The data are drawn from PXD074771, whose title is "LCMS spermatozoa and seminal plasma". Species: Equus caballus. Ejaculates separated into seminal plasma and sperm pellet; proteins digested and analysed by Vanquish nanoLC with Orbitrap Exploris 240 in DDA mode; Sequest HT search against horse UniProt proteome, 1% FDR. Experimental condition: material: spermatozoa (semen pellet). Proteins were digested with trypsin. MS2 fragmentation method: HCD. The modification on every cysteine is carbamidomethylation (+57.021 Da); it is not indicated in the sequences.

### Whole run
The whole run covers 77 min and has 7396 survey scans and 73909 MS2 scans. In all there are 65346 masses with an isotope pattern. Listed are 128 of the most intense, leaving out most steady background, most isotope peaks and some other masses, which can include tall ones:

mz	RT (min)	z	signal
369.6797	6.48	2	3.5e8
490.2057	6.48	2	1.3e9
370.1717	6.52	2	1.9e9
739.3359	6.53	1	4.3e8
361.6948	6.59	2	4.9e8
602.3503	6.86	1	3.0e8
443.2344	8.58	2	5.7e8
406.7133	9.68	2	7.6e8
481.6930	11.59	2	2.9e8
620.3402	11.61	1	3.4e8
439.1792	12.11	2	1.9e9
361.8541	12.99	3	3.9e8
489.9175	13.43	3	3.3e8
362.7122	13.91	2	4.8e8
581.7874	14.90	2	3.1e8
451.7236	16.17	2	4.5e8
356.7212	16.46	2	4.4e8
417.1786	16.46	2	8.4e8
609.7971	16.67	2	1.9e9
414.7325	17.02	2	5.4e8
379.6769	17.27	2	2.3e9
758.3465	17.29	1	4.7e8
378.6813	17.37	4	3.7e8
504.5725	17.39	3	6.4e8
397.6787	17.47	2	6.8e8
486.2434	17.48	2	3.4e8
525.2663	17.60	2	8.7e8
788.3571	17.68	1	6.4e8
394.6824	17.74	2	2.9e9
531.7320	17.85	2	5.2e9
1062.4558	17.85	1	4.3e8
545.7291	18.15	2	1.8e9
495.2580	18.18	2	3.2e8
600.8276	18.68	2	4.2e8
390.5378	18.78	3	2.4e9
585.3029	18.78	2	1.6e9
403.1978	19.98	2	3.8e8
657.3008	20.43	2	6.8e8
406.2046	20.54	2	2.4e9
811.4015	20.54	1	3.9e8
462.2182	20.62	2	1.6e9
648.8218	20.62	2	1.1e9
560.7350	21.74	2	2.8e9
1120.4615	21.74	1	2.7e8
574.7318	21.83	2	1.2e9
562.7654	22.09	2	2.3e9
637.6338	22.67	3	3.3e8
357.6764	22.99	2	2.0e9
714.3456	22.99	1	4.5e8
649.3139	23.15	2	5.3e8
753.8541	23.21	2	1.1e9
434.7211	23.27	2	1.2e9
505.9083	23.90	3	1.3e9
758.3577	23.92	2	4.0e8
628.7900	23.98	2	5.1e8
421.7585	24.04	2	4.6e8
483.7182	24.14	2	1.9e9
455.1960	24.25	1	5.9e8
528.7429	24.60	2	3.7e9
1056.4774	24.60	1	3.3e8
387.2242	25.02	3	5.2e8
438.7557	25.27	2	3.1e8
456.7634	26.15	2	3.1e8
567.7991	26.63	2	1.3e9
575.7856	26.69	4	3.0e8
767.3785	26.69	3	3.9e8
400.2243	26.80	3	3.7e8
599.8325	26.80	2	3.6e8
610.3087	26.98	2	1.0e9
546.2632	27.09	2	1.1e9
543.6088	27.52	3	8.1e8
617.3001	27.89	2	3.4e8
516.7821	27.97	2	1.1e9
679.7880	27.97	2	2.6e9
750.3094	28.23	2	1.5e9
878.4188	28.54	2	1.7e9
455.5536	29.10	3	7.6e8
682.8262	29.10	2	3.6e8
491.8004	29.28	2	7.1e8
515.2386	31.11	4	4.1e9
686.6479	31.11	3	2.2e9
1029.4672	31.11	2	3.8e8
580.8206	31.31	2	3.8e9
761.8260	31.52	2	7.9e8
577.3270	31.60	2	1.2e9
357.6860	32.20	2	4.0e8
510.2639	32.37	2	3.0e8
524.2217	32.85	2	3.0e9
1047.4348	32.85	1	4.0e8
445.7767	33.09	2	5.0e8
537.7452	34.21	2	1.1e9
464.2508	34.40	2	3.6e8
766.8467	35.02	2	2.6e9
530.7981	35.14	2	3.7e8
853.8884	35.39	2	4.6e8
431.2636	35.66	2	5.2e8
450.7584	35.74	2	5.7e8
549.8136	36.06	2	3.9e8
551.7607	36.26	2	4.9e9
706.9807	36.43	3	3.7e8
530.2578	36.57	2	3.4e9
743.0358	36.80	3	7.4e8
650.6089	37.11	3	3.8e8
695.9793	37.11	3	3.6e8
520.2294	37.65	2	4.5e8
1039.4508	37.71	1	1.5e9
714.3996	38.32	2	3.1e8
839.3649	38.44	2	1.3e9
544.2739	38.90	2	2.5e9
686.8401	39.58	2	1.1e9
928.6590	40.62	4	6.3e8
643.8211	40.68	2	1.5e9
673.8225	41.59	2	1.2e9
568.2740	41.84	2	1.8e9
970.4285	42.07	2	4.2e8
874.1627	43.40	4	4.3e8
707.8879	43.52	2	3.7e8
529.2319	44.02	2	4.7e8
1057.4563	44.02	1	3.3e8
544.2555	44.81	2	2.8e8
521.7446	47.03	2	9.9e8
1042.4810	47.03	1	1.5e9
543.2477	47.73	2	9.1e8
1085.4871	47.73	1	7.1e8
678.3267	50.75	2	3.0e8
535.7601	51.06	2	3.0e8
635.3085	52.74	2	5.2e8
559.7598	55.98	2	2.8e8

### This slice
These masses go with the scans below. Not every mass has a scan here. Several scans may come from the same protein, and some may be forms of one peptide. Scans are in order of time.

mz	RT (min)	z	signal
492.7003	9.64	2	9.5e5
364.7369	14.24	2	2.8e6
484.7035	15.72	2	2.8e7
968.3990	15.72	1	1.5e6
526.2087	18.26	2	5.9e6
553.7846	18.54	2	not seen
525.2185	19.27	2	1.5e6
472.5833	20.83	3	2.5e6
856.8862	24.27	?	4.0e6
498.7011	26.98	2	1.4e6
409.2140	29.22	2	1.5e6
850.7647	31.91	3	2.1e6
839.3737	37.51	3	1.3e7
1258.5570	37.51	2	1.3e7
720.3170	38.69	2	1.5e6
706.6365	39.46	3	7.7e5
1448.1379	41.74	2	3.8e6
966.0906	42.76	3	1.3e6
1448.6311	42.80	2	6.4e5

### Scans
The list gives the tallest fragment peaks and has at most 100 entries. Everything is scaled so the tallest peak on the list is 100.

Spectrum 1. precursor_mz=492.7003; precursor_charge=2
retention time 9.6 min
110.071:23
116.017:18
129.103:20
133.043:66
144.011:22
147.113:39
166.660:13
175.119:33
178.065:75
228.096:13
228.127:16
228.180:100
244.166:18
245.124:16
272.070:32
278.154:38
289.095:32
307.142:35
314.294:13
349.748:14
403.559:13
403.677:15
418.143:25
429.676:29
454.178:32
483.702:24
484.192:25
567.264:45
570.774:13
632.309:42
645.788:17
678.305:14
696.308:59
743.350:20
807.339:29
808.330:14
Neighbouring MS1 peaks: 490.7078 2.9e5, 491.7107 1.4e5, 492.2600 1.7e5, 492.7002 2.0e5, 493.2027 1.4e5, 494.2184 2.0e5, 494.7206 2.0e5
First choice: CQELM(+15.99)CK
Reliability: 99%
Alternative assignments: n/a
Source protein: Phospholipase A2 (PLA2G10, F6YIJ4)
Fragment annotation: 147.113: y1 | 307.142: y2 | 454.178: y3 | 567.264: y4 | 696.308: y5 | 289.095: b2 | 418.143: b3 | 129.103: y1-H2O | 632.309: y5-CH4SO | 678.305: y5-H2O | 807.339: y6-NH3 | 403.677: y6-H2O²⁺ | 272.070: b2-NH3 | 133.043: a1 | 483.702: p-H2O²⁺ | 484.192: p-NH3²⁺

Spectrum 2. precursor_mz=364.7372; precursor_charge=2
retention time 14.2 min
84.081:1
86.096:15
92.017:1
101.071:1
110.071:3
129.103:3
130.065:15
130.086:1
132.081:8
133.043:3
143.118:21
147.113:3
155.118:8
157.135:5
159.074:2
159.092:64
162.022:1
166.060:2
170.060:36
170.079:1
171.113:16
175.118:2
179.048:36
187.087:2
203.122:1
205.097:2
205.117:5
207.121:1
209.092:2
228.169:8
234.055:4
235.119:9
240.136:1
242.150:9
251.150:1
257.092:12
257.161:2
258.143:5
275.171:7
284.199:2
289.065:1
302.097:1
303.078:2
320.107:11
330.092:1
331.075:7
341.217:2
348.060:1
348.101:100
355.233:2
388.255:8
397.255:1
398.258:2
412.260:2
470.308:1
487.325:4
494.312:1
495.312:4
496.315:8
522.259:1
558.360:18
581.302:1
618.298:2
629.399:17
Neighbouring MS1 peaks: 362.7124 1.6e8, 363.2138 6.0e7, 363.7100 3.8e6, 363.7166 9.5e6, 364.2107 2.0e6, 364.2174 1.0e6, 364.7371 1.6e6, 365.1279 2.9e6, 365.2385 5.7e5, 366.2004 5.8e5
First choice: VAAVIQK
Reliability: 99%
Alternative assignments: n/a
Source protein: Bleomycin hydrolase (BLMH, A0A9L0SFE8)
Fragment annotation: 147.113: y1 | 275.171: y2 | 388.255: y3 | 487.325: y4 | 558.360: y5 | 629.399: y6 | 171.113: b2 | 242.150: b3 | 341.217: b4 | 129.103: y1-H2O | 130.086: y1-NH3 | 257.161: y2-H2O | 258.143: y2-NH3 | 143.118: a2 | 284.199: internal-AVI | 355.233: internal-AAVI | 84.081: immonium K-NH3 | 86.096: immonium L/I | 101.071: immonium Q

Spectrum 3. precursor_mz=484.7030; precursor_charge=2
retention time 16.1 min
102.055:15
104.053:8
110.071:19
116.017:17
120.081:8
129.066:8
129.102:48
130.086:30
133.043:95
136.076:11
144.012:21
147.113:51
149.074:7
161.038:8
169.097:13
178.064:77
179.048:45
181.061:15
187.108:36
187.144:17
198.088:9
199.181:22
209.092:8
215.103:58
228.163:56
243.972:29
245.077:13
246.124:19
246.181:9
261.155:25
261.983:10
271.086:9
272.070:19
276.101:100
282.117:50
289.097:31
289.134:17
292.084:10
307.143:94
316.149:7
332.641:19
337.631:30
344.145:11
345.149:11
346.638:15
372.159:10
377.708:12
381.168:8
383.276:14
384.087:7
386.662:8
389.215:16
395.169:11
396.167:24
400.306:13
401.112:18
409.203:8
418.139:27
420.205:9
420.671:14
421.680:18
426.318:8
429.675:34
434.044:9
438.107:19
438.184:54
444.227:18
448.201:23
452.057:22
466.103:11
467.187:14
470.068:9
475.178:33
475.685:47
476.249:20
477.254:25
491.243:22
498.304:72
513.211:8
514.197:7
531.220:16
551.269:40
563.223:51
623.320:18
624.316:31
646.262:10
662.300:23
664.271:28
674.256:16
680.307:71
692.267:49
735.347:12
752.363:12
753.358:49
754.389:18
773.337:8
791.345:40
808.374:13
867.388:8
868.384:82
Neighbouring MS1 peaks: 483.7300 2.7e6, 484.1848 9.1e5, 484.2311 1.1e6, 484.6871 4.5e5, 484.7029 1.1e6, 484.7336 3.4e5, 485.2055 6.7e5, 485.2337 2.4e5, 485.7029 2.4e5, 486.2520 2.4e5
Relative to scan 1, the neutral mass is about 15.99 Da lighter. The peaks in common include that scan's b2, b3, y1 and y2. Shifted by that mass: scan 1's y3 to 438.184, y4 to 551.269, y5 to 680.307.
First choice: CQELMCK
Reliability: 99%
Alternative assignments: n/a
Source protein: Phospholipase A2 (PLA2G10, F6YIJ4)
Fragment annotation: 147.113: y1 | 307.143: y2 | 438.184: y3 | 551.269: y4 | 680.307: y5 | 808.374: y6 | 289.097: b2 | 418.139: b3 | 531.220: b4 | 129.102: y1-H2O | 130.086: y1-NH3 | 289.134: y2-H2O | 662.300: y5-H2O | 791.345: y6-NH3 | 271.086: b2-H2O | 272.070: b2-NH3 | 401.112: b3-NH3 | 513.211: b4-H2O | 514.197: b4-NH3 | 133.043: a1 | 102.055: immonium E | 104.053: immonium M
Probably mixed in: VDEFSGANK, 2+, precursor 483.73. Ions: 215.103: b2 | 261.155: y2 | 344.145: b3 | 389.215: y4 | 476.249: y5 | 752.363: y7 | 867.388: y8

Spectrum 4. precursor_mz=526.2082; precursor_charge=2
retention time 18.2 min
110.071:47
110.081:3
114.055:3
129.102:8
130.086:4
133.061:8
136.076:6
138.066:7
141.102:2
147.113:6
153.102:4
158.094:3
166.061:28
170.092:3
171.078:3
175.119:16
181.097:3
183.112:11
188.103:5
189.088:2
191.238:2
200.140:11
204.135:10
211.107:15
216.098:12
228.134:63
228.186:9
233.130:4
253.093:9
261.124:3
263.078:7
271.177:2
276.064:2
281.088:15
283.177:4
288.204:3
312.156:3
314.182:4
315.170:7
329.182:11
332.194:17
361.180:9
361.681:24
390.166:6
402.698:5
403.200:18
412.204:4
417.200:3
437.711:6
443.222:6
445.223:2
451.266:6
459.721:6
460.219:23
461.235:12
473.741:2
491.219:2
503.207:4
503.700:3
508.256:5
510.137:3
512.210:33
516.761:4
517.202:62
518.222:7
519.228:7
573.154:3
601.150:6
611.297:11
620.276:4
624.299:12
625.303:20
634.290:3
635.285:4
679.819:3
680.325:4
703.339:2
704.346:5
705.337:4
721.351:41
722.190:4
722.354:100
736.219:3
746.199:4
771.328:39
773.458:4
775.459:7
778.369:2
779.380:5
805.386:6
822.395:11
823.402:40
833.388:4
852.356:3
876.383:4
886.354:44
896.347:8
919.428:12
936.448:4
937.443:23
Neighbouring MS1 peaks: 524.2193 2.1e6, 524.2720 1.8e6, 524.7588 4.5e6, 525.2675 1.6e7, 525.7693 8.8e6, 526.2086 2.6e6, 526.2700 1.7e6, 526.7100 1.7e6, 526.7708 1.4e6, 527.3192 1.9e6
First choice: (+27.99)-HDCCYIR
Reliability: 85%
Alternative assignments: anything else (15%)
Source protein: Phospholipase A2 (PLA2G10, F6YIJ4)
Fragment annotation: 175.119: y1 | 288.204: y2 | 451.266: y3 | 611.297: y4 | 771.328: y5 | 886.354: y6 | 166.061: b1 | 281.088: b2 | 601.150: b4 | 158.094: y1-NH3 | 271.177: y2-NH3 | 263.078: b2-H2O | 746.199: b5-H2O | 138.066: a1 | 253.093: a2 | 573.154: a4 | 517.202: p-H2O²⁺ | 110.071: immonium H | 136.076: immonium Y

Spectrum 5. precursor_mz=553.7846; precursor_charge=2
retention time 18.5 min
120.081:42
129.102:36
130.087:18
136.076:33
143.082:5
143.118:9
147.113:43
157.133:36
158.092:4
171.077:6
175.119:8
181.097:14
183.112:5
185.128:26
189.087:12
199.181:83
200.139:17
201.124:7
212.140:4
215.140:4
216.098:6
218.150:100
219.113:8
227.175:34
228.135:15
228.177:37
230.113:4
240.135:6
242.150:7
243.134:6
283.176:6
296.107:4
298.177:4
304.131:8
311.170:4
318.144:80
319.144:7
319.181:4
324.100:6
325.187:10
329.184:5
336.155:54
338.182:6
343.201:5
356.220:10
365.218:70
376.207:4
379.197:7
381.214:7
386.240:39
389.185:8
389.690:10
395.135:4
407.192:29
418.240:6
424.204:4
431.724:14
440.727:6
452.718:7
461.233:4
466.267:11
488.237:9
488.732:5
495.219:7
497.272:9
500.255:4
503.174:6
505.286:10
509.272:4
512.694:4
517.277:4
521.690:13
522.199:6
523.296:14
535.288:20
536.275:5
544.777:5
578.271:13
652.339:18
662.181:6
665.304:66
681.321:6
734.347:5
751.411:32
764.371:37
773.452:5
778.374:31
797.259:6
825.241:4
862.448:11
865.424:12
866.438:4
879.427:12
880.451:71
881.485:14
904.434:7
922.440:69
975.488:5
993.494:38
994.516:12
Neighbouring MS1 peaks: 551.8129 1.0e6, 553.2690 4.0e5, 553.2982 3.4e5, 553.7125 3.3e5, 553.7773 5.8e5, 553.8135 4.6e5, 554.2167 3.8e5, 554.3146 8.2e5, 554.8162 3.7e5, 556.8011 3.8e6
First choice: LAGTVSCVGSR
Reliability: 99%
Alternative assignments: n/a
Source protein: Phospholipase A2 (PLA2G10, F6YIJ4)
Fragment annotation: 175.119: y1 | 418.240: y4 | 578.271: y5 | 665.304: y6 | 764.371: y7 | 865.424: y8 | 922.440: y9 | 185.128: b2 | 242.150: b3 | 343.201: b4 | 158.092: y1-NH3 | 424.204: y8-H2O²⁺ | 904.434: y9-H2O | 452.718: y9-H2O²⁺ | 488.237: y10-H2O²⁺ | 488.732: y10-NH3²⁺ | 325.187: b4-H2O | 157.133: a2 | 544.777: p-H2O²⁺ | 230.113: internal-AGT | 329.184: internal-AGTV

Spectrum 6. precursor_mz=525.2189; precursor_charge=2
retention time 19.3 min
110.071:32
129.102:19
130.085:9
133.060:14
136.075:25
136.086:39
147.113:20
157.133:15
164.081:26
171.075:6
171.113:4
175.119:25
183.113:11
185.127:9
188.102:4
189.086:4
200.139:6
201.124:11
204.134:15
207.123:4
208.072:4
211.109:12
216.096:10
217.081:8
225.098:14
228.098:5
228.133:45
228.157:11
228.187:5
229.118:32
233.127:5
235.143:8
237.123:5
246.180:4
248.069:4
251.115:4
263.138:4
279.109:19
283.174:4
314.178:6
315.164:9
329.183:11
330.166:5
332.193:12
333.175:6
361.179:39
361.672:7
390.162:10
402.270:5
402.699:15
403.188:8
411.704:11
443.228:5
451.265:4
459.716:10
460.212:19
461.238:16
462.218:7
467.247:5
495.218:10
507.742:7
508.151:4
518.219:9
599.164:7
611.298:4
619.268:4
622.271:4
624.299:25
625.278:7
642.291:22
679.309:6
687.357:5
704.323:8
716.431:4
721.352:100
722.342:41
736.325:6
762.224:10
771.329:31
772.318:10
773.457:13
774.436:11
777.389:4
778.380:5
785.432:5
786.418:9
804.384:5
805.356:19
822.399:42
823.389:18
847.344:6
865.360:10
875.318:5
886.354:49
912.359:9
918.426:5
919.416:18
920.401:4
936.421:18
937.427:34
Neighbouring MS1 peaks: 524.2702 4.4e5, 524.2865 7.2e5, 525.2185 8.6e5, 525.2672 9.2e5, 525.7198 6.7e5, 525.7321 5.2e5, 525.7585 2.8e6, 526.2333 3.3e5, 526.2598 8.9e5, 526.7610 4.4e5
Compared with scan 4, the neutral mass is about 1.98 Da lighter. Recurring here: scan 4's y1, y3, y4, y5 and y6. Shifted by that mass: that scan's b1 to 164.081, b2 to 279.109, b4 to 599.164.
First choice: (+26.02)-HDCCYIR
Reliability: 65%
Alternative assignments: anything else (35%)
Source protein: Phospholipase A2 (PLA2G10, F6YIJ4), if the peptide is right
Fragment annotation: 175.119: y1 | 451.265: y3 | 611.298: y4 | 771.329: y5 | 886.354: y6 | 164.081: b1 | 279.109: b2 | 599.164: b4 | 875.318: b6 | 136.086: a1 | 251.115: a2 | 110.071: immonium H | 136.075: immonium Y

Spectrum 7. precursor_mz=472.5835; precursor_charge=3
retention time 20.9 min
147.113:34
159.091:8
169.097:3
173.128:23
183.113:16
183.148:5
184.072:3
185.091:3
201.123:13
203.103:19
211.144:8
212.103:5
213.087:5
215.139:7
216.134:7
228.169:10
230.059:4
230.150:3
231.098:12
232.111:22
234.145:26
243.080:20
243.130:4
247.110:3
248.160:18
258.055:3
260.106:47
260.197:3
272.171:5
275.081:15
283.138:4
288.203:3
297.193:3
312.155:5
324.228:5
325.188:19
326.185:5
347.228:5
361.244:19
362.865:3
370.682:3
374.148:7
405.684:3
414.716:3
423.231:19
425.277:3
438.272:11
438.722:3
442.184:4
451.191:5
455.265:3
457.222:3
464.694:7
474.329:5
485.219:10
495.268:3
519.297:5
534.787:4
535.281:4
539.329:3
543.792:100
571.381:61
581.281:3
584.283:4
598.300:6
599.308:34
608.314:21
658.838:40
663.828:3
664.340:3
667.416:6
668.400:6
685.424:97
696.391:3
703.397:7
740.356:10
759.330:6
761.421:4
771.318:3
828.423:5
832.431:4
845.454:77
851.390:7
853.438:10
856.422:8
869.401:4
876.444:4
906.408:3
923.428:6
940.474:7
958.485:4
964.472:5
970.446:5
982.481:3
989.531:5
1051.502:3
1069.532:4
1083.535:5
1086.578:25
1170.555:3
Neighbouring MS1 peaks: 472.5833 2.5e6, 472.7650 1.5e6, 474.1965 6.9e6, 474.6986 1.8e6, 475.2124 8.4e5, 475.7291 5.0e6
First choice: VTEPLDREEISK
Reliability: 99%
Alternative assignments: n/a
Source protein: Cadherin-1 (CDH1, F6Y0D9)
Fragment annotation: 147.113: y1 | 234.145: y2 | 347.228: y3 | 761.421: y6 | 876.444: y7 | 438.722: y7²⁺ | 989.531: y8 | 495.268: y8²⁺ | 1086.578: y9 | 543.792: y9²⁺ | 362.865: y9³⁺ | 608.314: y10²⁺ | 658.838: y11²⁺ | 201.123: b2 | 940.474: b8 | 216.134: y2-H2O | 534.787: y9-H2O²⁺ | 535.281: y9-NH3²⁺ | 599.308: y10-H2O²⁺ | 183.113: b2-H2O | 312.155: b3-H2O | 1051.502: b9-H2O | 173.128: a2 | 740.356: internal-PLDREE
Probably mixed in: VCNPIITK, 2+, precursor 472.77. Ions: 248.160: y2 | 260.106: b2 | 361.244: y3 | 374.148: b3 | 474.329: y4 | 571.381: y5 | 584.283: b5 | 685.424: y6 | 845.454: y7

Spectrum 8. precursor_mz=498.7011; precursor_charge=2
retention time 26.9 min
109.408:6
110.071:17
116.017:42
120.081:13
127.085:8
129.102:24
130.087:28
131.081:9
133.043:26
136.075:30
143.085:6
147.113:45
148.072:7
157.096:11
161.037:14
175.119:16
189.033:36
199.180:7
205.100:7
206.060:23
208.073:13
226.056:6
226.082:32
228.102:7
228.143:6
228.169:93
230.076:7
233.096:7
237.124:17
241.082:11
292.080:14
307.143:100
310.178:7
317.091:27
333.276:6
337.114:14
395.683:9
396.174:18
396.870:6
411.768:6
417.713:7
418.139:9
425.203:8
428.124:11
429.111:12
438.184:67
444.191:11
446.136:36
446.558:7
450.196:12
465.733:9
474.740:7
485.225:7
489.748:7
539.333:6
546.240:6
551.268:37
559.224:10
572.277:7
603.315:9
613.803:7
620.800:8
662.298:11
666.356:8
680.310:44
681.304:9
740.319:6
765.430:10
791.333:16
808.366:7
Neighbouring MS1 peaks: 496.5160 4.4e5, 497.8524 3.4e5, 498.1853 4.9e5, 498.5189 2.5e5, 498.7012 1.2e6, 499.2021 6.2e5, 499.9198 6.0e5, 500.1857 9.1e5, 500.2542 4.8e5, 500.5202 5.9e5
Compared with scan 3, this peptide measures about 28.00 Da heavier. Shared peaks include that scan's y1, y2, y3, y4, y5 and y6. Moved by the same mass: scan 3's b2 to 317.091, b3 to 446.136.
First choice: (+27.99)-CQELMCK
Reliability: 90%
Alternative assignments: n/a
Source protein: Phospholipase A2 (PLA2G10, F6YIJ4)
Fragment annotation: 147.113: y1 | 307.143: y2 | 438.184: y3 | 551.268: y4 | 680.310: y5 | 808.366: y6 | 189.033: b1 | 317.091: b2 | 446.136: b3 | 129.102: y1-H2O | 130.087: y1-NH3 | 662.298: y5-H2O | 395.683: y6-H2O²⁺ | 396.174: y6-NH3²⁺ | 428.124: b3-H2O | 429.111: b3-NH3 | 161.037: a1 | 418.139: a3 | 292.080: internal-MC | 133.043: immonium C(cam)

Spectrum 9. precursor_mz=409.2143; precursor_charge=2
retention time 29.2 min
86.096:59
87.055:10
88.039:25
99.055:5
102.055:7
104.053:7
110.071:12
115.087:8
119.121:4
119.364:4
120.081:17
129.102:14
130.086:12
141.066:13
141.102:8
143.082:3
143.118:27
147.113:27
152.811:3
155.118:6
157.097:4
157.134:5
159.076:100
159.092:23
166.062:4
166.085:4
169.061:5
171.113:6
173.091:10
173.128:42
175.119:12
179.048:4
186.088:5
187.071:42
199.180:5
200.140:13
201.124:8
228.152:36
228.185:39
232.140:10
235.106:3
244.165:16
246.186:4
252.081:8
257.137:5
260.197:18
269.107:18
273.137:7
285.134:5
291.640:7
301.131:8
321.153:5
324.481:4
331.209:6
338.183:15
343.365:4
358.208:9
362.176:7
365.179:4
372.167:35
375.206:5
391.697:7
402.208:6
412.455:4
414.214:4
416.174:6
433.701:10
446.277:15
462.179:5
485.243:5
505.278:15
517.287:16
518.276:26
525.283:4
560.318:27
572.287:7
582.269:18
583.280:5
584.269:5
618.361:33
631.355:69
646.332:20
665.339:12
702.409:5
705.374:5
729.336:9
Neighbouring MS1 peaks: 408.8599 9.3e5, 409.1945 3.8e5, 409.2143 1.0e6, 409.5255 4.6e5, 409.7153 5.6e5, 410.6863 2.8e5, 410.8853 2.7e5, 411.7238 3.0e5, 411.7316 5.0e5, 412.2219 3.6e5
First choice: DAANWLK
Reliability: 85%
Alternative assignments: anything else (15%)
Source protein: Cadherin-1 (CDH1, F6Y0D9)
Fragment annotation: 147.113: y1 | 260.197: y2 | 446.277: y3 | 560.318: y4 | 631.355: y5 | 187.071: b2 | 129.102: y1-H2O | 130.086: y1-NH3 | 169.061: b2-H2O | 88.039: a1 | 159.076: a2 | 372.167: internal-ANW | 414.214: internal-NWL | 86.096: immonium L/I | 87.055: immonium N | 159.092: immonium W

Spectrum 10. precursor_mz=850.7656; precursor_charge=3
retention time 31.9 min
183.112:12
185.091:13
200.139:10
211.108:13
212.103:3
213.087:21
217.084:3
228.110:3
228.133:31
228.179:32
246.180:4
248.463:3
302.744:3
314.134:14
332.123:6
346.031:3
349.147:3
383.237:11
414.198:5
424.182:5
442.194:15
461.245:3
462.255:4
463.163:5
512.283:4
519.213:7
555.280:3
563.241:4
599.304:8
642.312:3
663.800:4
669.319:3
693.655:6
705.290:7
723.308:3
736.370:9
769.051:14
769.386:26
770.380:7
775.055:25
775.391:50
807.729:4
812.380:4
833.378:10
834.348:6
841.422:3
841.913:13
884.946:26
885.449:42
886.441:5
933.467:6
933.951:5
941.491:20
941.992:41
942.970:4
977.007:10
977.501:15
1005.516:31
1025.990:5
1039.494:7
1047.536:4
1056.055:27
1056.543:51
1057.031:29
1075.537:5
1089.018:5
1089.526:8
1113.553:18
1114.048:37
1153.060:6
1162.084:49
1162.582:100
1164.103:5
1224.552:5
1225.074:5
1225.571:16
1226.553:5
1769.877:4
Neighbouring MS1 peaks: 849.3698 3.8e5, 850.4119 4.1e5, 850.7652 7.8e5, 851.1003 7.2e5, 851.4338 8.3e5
First choice: INPDTGAISTQAELDRENLEHVK
Reliability: 99%
Alternative assignments: n/a
Source protein: Cadherin-1 (CDH1, F6Y0D9)
Fragment annotation: 246.180: y2 | 383.237: y3 | 512.283: y4 | 841.422: y14²⁺ | 884.946: y15²⁺ | 941.491: y16²⁺ | 977.007: y17²⁺ | 1005.516: y18²⁺ | 1056.055: y19²⁺ | 1113.553: y20²⁺ | 1162.084: y21²⁺ | 775.055: y21³⁺ | 228.133: b2 | 669.319: b7 | 841.913: b16²⁺ | 1153.060: b21²⁺ | 1047.536: y19-NH3²⁺ | 211.108: b2-NH3 | 1075.537: b20-H2O²⁺ | 200.139: a2 | 314.134: internal-PDT | 442.194: internal-PDTGA | 555.280: internal-PDTGAI | 775.391: y21³⁺ 13C | 885.449: y15²⁺ 13C | 941.992: y16²⁺ 13C | 977.501: y17²⁺ 13C | 1114.048: y20²⁺ 13C | 1162.582: y21²⁺ 13C

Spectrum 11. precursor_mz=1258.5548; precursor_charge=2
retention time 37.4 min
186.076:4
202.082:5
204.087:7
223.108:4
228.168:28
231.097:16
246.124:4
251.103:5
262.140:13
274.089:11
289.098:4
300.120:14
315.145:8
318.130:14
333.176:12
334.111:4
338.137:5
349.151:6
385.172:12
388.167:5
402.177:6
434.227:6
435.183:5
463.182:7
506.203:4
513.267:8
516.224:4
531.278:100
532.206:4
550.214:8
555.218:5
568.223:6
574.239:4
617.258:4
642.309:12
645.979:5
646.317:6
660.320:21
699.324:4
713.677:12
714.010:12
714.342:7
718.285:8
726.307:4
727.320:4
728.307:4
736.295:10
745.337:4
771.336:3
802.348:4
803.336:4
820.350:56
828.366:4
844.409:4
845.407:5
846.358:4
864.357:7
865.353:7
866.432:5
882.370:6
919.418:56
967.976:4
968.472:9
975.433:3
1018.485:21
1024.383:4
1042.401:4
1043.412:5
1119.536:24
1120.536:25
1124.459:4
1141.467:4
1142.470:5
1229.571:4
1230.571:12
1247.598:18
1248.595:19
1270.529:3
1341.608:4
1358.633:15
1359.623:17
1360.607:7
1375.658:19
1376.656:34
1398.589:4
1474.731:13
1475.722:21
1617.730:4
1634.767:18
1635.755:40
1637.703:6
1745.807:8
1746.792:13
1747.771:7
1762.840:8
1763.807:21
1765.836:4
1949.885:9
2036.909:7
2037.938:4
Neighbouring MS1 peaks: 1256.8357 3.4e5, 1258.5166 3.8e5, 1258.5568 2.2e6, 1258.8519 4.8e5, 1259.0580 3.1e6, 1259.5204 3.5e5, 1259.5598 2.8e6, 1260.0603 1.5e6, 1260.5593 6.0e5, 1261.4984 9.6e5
First choice: TESYSWQCVQQTVVCEPTADK
Reliability: 99%
Alternative assignments: n/a
Source protein: Phospholipase A2 (PLA2G10, F6YIJ4)
Fragment annotation: 262.140: y2 | 333.176: y3 | 434.227: y4 | 531.278: y5 | 660.320: y6 | 820.350: y7 | 919.418: y8 | 1018.485: y9 | 1119.536: y10 | 1247.598: y11 | 1375.658: y12 | 1474.731: y13 | 1634.767: y14 | 1762.840: y15 | 231.097: b2 | 318.130: b3 | 568.223: b5 | 882.370: b7 | 1042.401: b8 | 1141.467: b9 | 513.267: y5-H2O | 642.309: y6-H2O | 802.348: y7-H2O | 803.336: y7-NH3 | 1229.571: y11-H2O | 1230.571: y11-NH3 | 1358.633: y12-NH3 | 1617.730: y14-NH3 | 1745.807: y15-NH3 | 300.120: b3-H2O | 463.182: b4-H2O | 550.214: b5-H2O | 736.295: b6-H2O | 864.357: b7-H2O | 865.353: b7-NH3 | 1024.383: b8-H2O | 223.108: internal-SY-CO | 251.103: internal-SY | 289.098: internal-QC | 315.145: internal-WQ | 338.137: internal-SYS | 385.172: internal-PTAD | 388.167: internal-QCV | 402.177: internal-SWQ | 516.224: internal-QCVQ | 1043.412: b8 13C | 1120.536: y10 13C | 1142.470: b9 13C | 1248.595: y11 13C | 1475.722: y13 13C

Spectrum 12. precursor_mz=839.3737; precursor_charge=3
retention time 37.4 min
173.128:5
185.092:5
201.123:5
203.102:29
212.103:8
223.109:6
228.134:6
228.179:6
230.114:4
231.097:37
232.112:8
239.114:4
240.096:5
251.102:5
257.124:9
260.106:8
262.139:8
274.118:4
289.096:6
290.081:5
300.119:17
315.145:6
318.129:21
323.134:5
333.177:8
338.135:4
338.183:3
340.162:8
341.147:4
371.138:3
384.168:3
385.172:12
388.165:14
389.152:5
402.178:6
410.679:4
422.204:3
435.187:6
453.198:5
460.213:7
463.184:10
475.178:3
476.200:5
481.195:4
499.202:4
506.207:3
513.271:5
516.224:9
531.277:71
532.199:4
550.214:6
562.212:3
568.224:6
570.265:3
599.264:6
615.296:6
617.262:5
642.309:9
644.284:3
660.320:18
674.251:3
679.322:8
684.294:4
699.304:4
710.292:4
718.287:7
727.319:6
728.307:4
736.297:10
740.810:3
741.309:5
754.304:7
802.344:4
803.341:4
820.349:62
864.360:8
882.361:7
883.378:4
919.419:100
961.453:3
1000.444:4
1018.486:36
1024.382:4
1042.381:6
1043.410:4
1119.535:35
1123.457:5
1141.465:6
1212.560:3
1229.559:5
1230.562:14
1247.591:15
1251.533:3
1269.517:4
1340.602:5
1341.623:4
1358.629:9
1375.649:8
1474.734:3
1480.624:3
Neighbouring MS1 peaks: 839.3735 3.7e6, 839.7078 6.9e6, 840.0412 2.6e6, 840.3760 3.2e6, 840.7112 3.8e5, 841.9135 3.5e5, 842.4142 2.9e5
The same neutral mass as scan 11, at another charge and at about the same time. The peaks in common include scan 11's y5, y6, y7, y8, y9, y10, y11 and y12.
First choice: TESYSWQCVQQTVVCEPTADK
Reliability: 99%
Alternative assignments: n/a
Source protein: Phospholipase A2 (PLA2G10, F6YIJ4)
Fragment annotation: 262.139: y2 | 333.177: y3 | 531.277: y5 | 660.320: y6 | 820.349: y7 | 410.679: y7²⁺ | 919.419: y8 | 460.213: y8²⁺ | 1018.486: y9 | 1119.535: y10 | 1247.591: y11 | 1375.649: y12 | 231.097: b2 | 318.129: b3 | 481.195: b4 | 568.224: b5 | 754.304: b6 | 882.361: b7 | 1141.465: b9 | 1269.517: b10 | 513.271: y5-H2O | 642.309: y6-H2O | 802.344: y7-H2O | 1230.562: y11-NH3 | 615.296: y11-H2O²⁺ | 1358.629: y12-NH3 | 679.322: y12-H2O²⁺ | 300.119: b3-H2O | 463.184: b4-H2O | 550.214: b5-H2O | 736.297: b6-H2O | 864.360: b7-H2O | 1024.382: b8-H2O | 1123.457: b9-H2O | 1480.624: b12-H2O | 203.102: a2 | 453.198: a4 | 173.128: internal-TV-CO | 201.123: internal-TV | 212.103: internal-QT-H2O | 223.109: internal-SY-CO | 228.134: internal-VQ | 230.114: internal-QT | 232.112: internal-CV-CO | 251.102: internal-SY | 257.124: internal-QQ | 260.106: internal-CV | 274.118: internal-SW | 289.096: internal-QC | 290.081: internal-CE | 315.145: internal-WQ | 338.135: internal-SYS | 384.168: internal-SWQ-H2O | 385.172: internal-PTAD | 388.165: internal-QCV | 402.178: internal-SWQ | 475.178: internal-WQC | 516.224: internal-QCVQ | 562.212: internal-SWQC | 803.341: y7-H2O 13C

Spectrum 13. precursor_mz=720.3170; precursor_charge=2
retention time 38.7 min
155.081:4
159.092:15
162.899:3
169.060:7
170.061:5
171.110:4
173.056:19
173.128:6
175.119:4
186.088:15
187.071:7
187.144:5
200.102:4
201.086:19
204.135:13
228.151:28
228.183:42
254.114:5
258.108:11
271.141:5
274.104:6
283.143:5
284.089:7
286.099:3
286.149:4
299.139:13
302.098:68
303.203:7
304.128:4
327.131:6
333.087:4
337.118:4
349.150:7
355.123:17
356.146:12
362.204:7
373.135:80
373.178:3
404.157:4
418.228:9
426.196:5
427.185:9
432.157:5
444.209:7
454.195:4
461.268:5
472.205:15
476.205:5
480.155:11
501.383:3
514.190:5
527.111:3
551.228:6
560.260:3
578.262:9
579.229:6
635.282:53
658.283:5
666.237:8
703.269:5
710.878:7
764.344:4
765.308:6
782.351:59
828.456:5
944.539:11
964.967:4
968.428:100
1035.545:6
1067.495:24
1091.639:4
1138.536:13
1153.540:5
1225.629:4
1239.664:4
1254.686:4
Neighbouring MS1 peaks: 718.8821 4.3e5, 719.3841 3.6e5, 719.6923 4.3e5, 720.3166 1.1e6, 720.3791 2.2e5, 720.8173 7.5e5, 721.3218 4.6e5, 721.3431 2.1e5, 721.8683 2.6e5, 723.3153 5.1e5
First choice: DGEAVWFGCDVGK
Reliability: 99%
Alternative assignments: n/a
Source protein: Bleomycin hydrolase (BLMH, A0A9L0SFE8)
Fragment annotation: 204.135: y2 | 303.203: y3 | 418.228: y4 | 578.262: y5 | 635.282: y6 | 782.351: y7 | 968.428: y8 | 1067.495: y9 | 1138.536: y10 | 173.056: b2 | 302.098: b3 | 373.135: b4 | 472.205: b5 | 658.283: b6 | 764.344: y7-H2O | 476.205: y8-NH3²⁺ | 284.089: b3-H2O | 355.123: b4-H2O | 454.195: b5-H2O | 274.104: a3 | 444.209: a5 | 169.060: internal-GE-H2O | 187.071: internal-GE | 201.086: internal-EA | 258.108: internal-GEA | 333.087: internal-GCD | 432.157: internal-GCDV | 480.155: internal-FGCD | 159.092: immonium W

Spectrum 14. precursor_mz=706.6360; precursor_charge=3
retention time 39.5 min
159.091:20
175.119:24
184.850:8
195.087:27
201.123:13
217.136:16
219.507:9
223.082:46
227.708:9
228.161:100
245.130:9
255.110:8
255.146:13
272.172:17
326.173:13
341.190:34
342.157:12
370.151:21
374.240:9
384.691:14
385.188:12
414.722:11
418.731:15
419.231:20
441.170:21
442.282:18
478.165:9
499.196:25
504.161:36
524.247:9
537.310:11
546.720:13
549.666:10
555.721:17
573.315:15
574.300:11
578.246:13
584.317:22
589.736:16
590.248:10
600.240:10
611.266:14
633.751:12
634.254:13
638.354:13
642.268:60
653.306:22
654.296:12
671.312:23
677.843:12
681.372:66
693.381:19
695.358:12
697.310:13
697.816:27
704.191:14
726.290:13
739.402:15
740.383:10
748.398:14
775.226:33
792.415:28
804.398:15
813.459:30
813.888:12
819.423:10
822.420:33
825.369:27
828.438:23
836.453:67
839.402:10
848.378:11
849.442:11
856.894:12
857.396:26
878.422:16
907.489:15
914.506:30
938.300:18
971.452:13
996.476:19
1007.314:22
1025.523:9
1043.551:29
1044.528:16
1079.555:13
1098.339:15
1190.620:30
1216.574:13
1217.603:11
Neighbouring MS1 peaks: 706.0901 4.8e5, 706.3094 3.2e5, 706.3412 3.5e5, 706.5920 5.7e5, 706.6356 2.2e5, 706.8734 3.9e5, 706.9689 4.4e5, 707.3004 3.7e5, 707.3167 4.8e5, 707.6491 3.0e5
First choice: CDQEFAYCLAPTTYNLK and an aluminium ion in place of three protons (+23.958 Da), position not fixed by the fragments
Reliability: 40%
Alternative assignments: anything else (60%)
Source protein: Phospholipase A2 (PLA2G10, F6YIJ4), if the peptide is right
Fragment annotation: 374.240: y3 | 537.310: y4 | 638.354: y5 | 739.402: y6 | 836.453: y7 | 418.731: y7²⁺ | 907.489: y8 | 704.191: b5 | 775.226: b6 | 938.300: b7 | 1098.339: b8 | 819.423: y7-NH3

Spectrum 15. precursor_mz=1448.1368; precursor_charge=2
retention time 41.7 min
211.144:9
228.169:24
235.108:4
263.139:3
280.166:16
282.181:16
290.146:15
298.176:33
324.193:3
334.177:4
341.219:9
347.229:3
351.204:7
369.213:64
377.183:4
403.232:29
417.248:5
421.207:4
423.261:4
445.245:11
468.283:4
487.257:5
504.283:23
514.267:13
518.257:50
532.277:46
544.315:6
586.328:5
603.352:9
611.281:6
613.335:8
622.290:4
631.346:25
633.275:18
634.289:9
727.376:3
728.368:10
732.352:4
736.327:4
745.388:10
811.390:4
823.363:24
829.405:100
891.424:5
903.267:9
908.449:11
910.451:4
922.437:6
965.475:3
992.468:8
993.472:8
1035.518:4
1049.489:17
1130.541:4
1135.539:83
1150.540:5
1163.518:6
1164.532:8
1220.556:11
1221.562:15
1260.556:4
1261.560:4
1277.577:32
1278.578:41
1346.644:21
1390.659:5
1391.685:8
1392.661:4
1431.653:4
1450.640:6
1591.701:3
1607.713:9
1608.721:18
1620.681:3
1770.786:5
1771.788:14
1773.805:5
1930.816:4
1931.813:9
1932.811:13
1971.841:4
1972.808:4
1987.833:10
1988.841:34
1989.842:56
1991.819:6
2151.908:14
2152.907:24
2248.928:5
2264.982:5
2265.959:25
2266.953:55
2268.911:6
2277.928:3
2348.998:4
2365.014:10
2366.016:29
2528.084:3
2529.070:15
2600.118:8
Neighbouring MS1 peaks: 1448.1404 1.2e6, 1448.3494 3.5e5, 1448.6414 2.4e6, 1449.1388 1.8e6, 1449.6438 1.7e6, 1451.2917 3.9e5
First choice: SPIAYVNYGCYCGLGGNGYPVDDIDR
Reliability: 99%
Alternative assignments: n/a
Source protein: Phospholipase A2 (PLA2G10, F6YIJ4)
Fragment annotation: 290.146: y2 | 403.232: y3 | 518.257: y4 | 732.352: y6 | 829.405: y7 | 992.468: y8 | 1049.489: y9 | 1220.556: y11 | 1277.577: y12 | 1390.659: y13 | 1607.713: y15 | 1770.786: y16 | 1930.816: y17 | 1987.833: y18 | 298.176: b3 | 369.213: b4 | 532.277: b5 | 631.346: b6 | 745.388: b7 | 908.449: b8 | 965.475: b9 | 811.390: y7-H2O | 1260.556: y12-NH3 | 280.166: b3-H2O | 351.204: b4-H2O | 514.267: b5-H2O | 613.335: b6-H2O | 727.376: b7-H2O | 728.368: b7-NH3 | 891.424: b8-NH3 | 341.219: a4 | 504.283: a5 | 603.352: a6 | 211.144: internal-PI | 235.108: internal-AY | 263.139: internal-YV | 282.181: internal-PIA | 334.177: internal-AYV | 377.183: internal-YVN | 445.245: internal-PIAY | 544.315: internal-PIAYV | 993.472: y8 13C | 1221.562: y11 13C | 1261.560: y12-NH3 13C | 1278.578: y12 13C | 1608.721: y15 13C

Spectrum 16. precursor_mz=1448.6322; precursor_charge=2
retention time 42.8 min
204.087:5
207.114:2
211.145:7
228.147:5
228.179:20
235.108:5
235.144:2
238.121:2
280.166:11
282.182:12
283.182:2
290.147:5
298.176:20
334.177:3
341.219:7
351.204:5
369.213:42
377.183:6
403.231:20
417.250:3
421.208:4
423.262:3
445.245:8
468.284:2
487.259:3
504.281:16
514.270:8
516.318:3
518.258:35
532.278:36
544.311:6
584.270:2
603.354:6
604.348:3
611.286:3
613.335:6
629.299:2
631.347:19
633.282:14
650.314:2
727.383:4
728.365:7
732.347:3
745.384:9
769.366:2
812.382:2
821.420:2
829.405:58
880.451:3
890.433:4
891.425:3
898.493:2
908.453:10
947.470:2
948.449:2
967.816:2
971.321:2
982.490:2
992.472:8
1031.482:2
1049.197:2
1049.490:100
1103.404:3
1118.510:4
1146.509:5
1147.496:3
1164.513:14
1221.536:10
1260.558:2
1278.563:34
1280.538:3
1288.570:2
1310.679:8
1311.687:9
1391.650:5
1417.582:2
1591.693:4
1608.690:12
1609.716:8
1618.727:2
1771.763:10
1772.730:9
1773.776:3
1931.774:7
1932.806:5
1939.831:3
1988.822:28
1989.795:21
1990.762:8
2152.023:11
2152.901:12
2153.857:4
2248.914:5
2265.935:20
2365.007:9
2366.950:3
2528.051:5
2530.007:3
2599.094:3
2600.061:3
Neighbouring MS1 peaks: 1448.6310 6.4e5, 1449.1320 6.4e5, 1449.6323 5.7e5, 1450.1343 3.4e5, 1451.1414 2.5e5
Against scan 15, this peptide measures about 0.99 Da heavier. Shared peaks include scan 15's b8, y2, y3, y4, y6, y7, y8 and y9. Moved by the same mass: scan 15's y11 to 1221.536, y12 to 1278.563, y13 to 1391.650, y15 to 1608.690, y16 to 1771.763.
First choice: SPIAYVNYGCYCGLGGN(+0.98)GYPVDDIDR
Reliability: 99%
Alternative assignments: n/a
Source protein: Phospholipase A2 (PLA2G10, F6YIJ4)
Fragment annotation: 290.147: y2 | 403.231: y3 | 518.258: y4 | 633.282: y5 | 732.347: y6 | 829.405: y7 | 992.472: y8 | 1049.490: y9 | 1164.513: y10 | 1221.536: y11 | 1278.563: y12 | 1391.650: y13 | 1608.690: y15 | 1771.763: y16 | 1931.774: y17 | 1988.822: y18 | 2265.935: y20 | 2365.007: y21 | 2528.051: y22 | 2599.094: y23 | 298.176: b3 | 369.213: b4 | 532.278: b5 | 631.347: b6 | 745.384: b7 | 908.453: b8 | 1288.570: b11 | 1618.727: b14 | 812.382: y7-NH3 | 1031.482: y9-H2O | 1146.509: y10-H2O | 1147.496: y10-NH3 | 1260.558: y12-H2O | 1591.693: y15-NH3 | 2248.914: y20-NH3 | 280.166: b3-H2O | 351.204: b4-H2O | 514.270: b5-H2O | 613.335: b6-H2O | 727.383: b7-H2O | 728.365: b7-NH3 | 890.433: b8-H2O | 891.425: b8-NH3 | 947.470: b9-H2O | 948.449: b9-NH3 | 341.219: a4 | 504.281: a5 | 603.354: a6 | 207.114: internal-AY-CO | 211.145: internal-PI | 235.108: internal-AY | 282.182: internal-PIA | 334.177: internal-AYV | 377.183: internal-YVN | 445.245: internal-PIAY | 544.311: internal-PIAYV

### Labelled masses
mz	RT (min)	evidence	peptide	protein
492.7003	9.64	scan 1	CQELM(+15.99)CK	PLA2G10
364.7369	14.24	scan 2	VAAVIQK	BLMH
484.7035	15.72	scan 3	CQELMCK	PLA2G10
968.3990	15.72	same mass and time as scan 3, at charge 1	CQELMCK	PLA2G10
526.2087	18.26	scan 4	(+27.99)-HDCCYIR	PLA2G10
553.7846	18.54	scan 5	LAGTVSCVGSR	PLA2G10
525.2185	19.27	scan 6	(+26.02)-HDCCYIR (uncertain)	PLA2G10, if the peptide is right
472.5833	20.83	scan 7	VTEPLDREEISK	CDH1
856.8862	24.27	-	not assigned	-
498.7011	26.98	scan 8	(+27.99)-CQELMCK	PLA2G10
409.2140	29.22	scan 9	DAANWLK	CDH1
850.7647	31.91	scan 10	INPDTGAISTQAELDRENLEHVK	CDH1
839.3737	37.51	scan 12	TESYSWQCVQQTVVCEPTADK	PLA2G10
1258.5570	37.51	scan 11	TESYSWQCVQQTVVCEPTADK	PLA2G10
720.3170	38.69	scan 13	DGEAVWFGCDVGK	BLMH
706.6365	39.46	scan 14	CDQEFAYCLAPTTYNLK with an aluminium ion in place of three protons (+23.958 Da); the site is not settled (only a guess)	PLA2G10, if the peptide is right
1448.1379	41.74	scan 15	SPIAYVNYGCYCGLGGNGYPVDDIDR	PLA2G10
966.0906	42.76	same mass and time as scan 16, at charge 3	SPIAYVNYGCYCGLGGN(+0.98)GYPVDDIDR	PLA2G10
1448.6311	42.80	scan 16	SPIAYVNYGCYCGLGGN(+0.98)GYPVDDIDR	PLA2G10

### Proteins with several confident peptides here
- Scans 1, 3, 4, 5, 8, 11, 12, 15 and 16: 5 peptides of Phospholipase A2 (PLA2G10, F6YIJ4). These scans cover residues 104-140, 145-151 and 161-188 of its 225 residues. Scans 6 and 14 may belong here too.
- Scans 2 and 13: 2 peptides of Bleomycin hydrolase (BLMH, A0A9L0SFE8). These scans cover residues 158-164 and 465-477 of its 615 residues.
- Scans 7, 9 and 10: 3 peptides of Cadherin-1 (CDH1, F6Y0D9). These scans cover residues 217-228 and 529-558 of its 911 residues.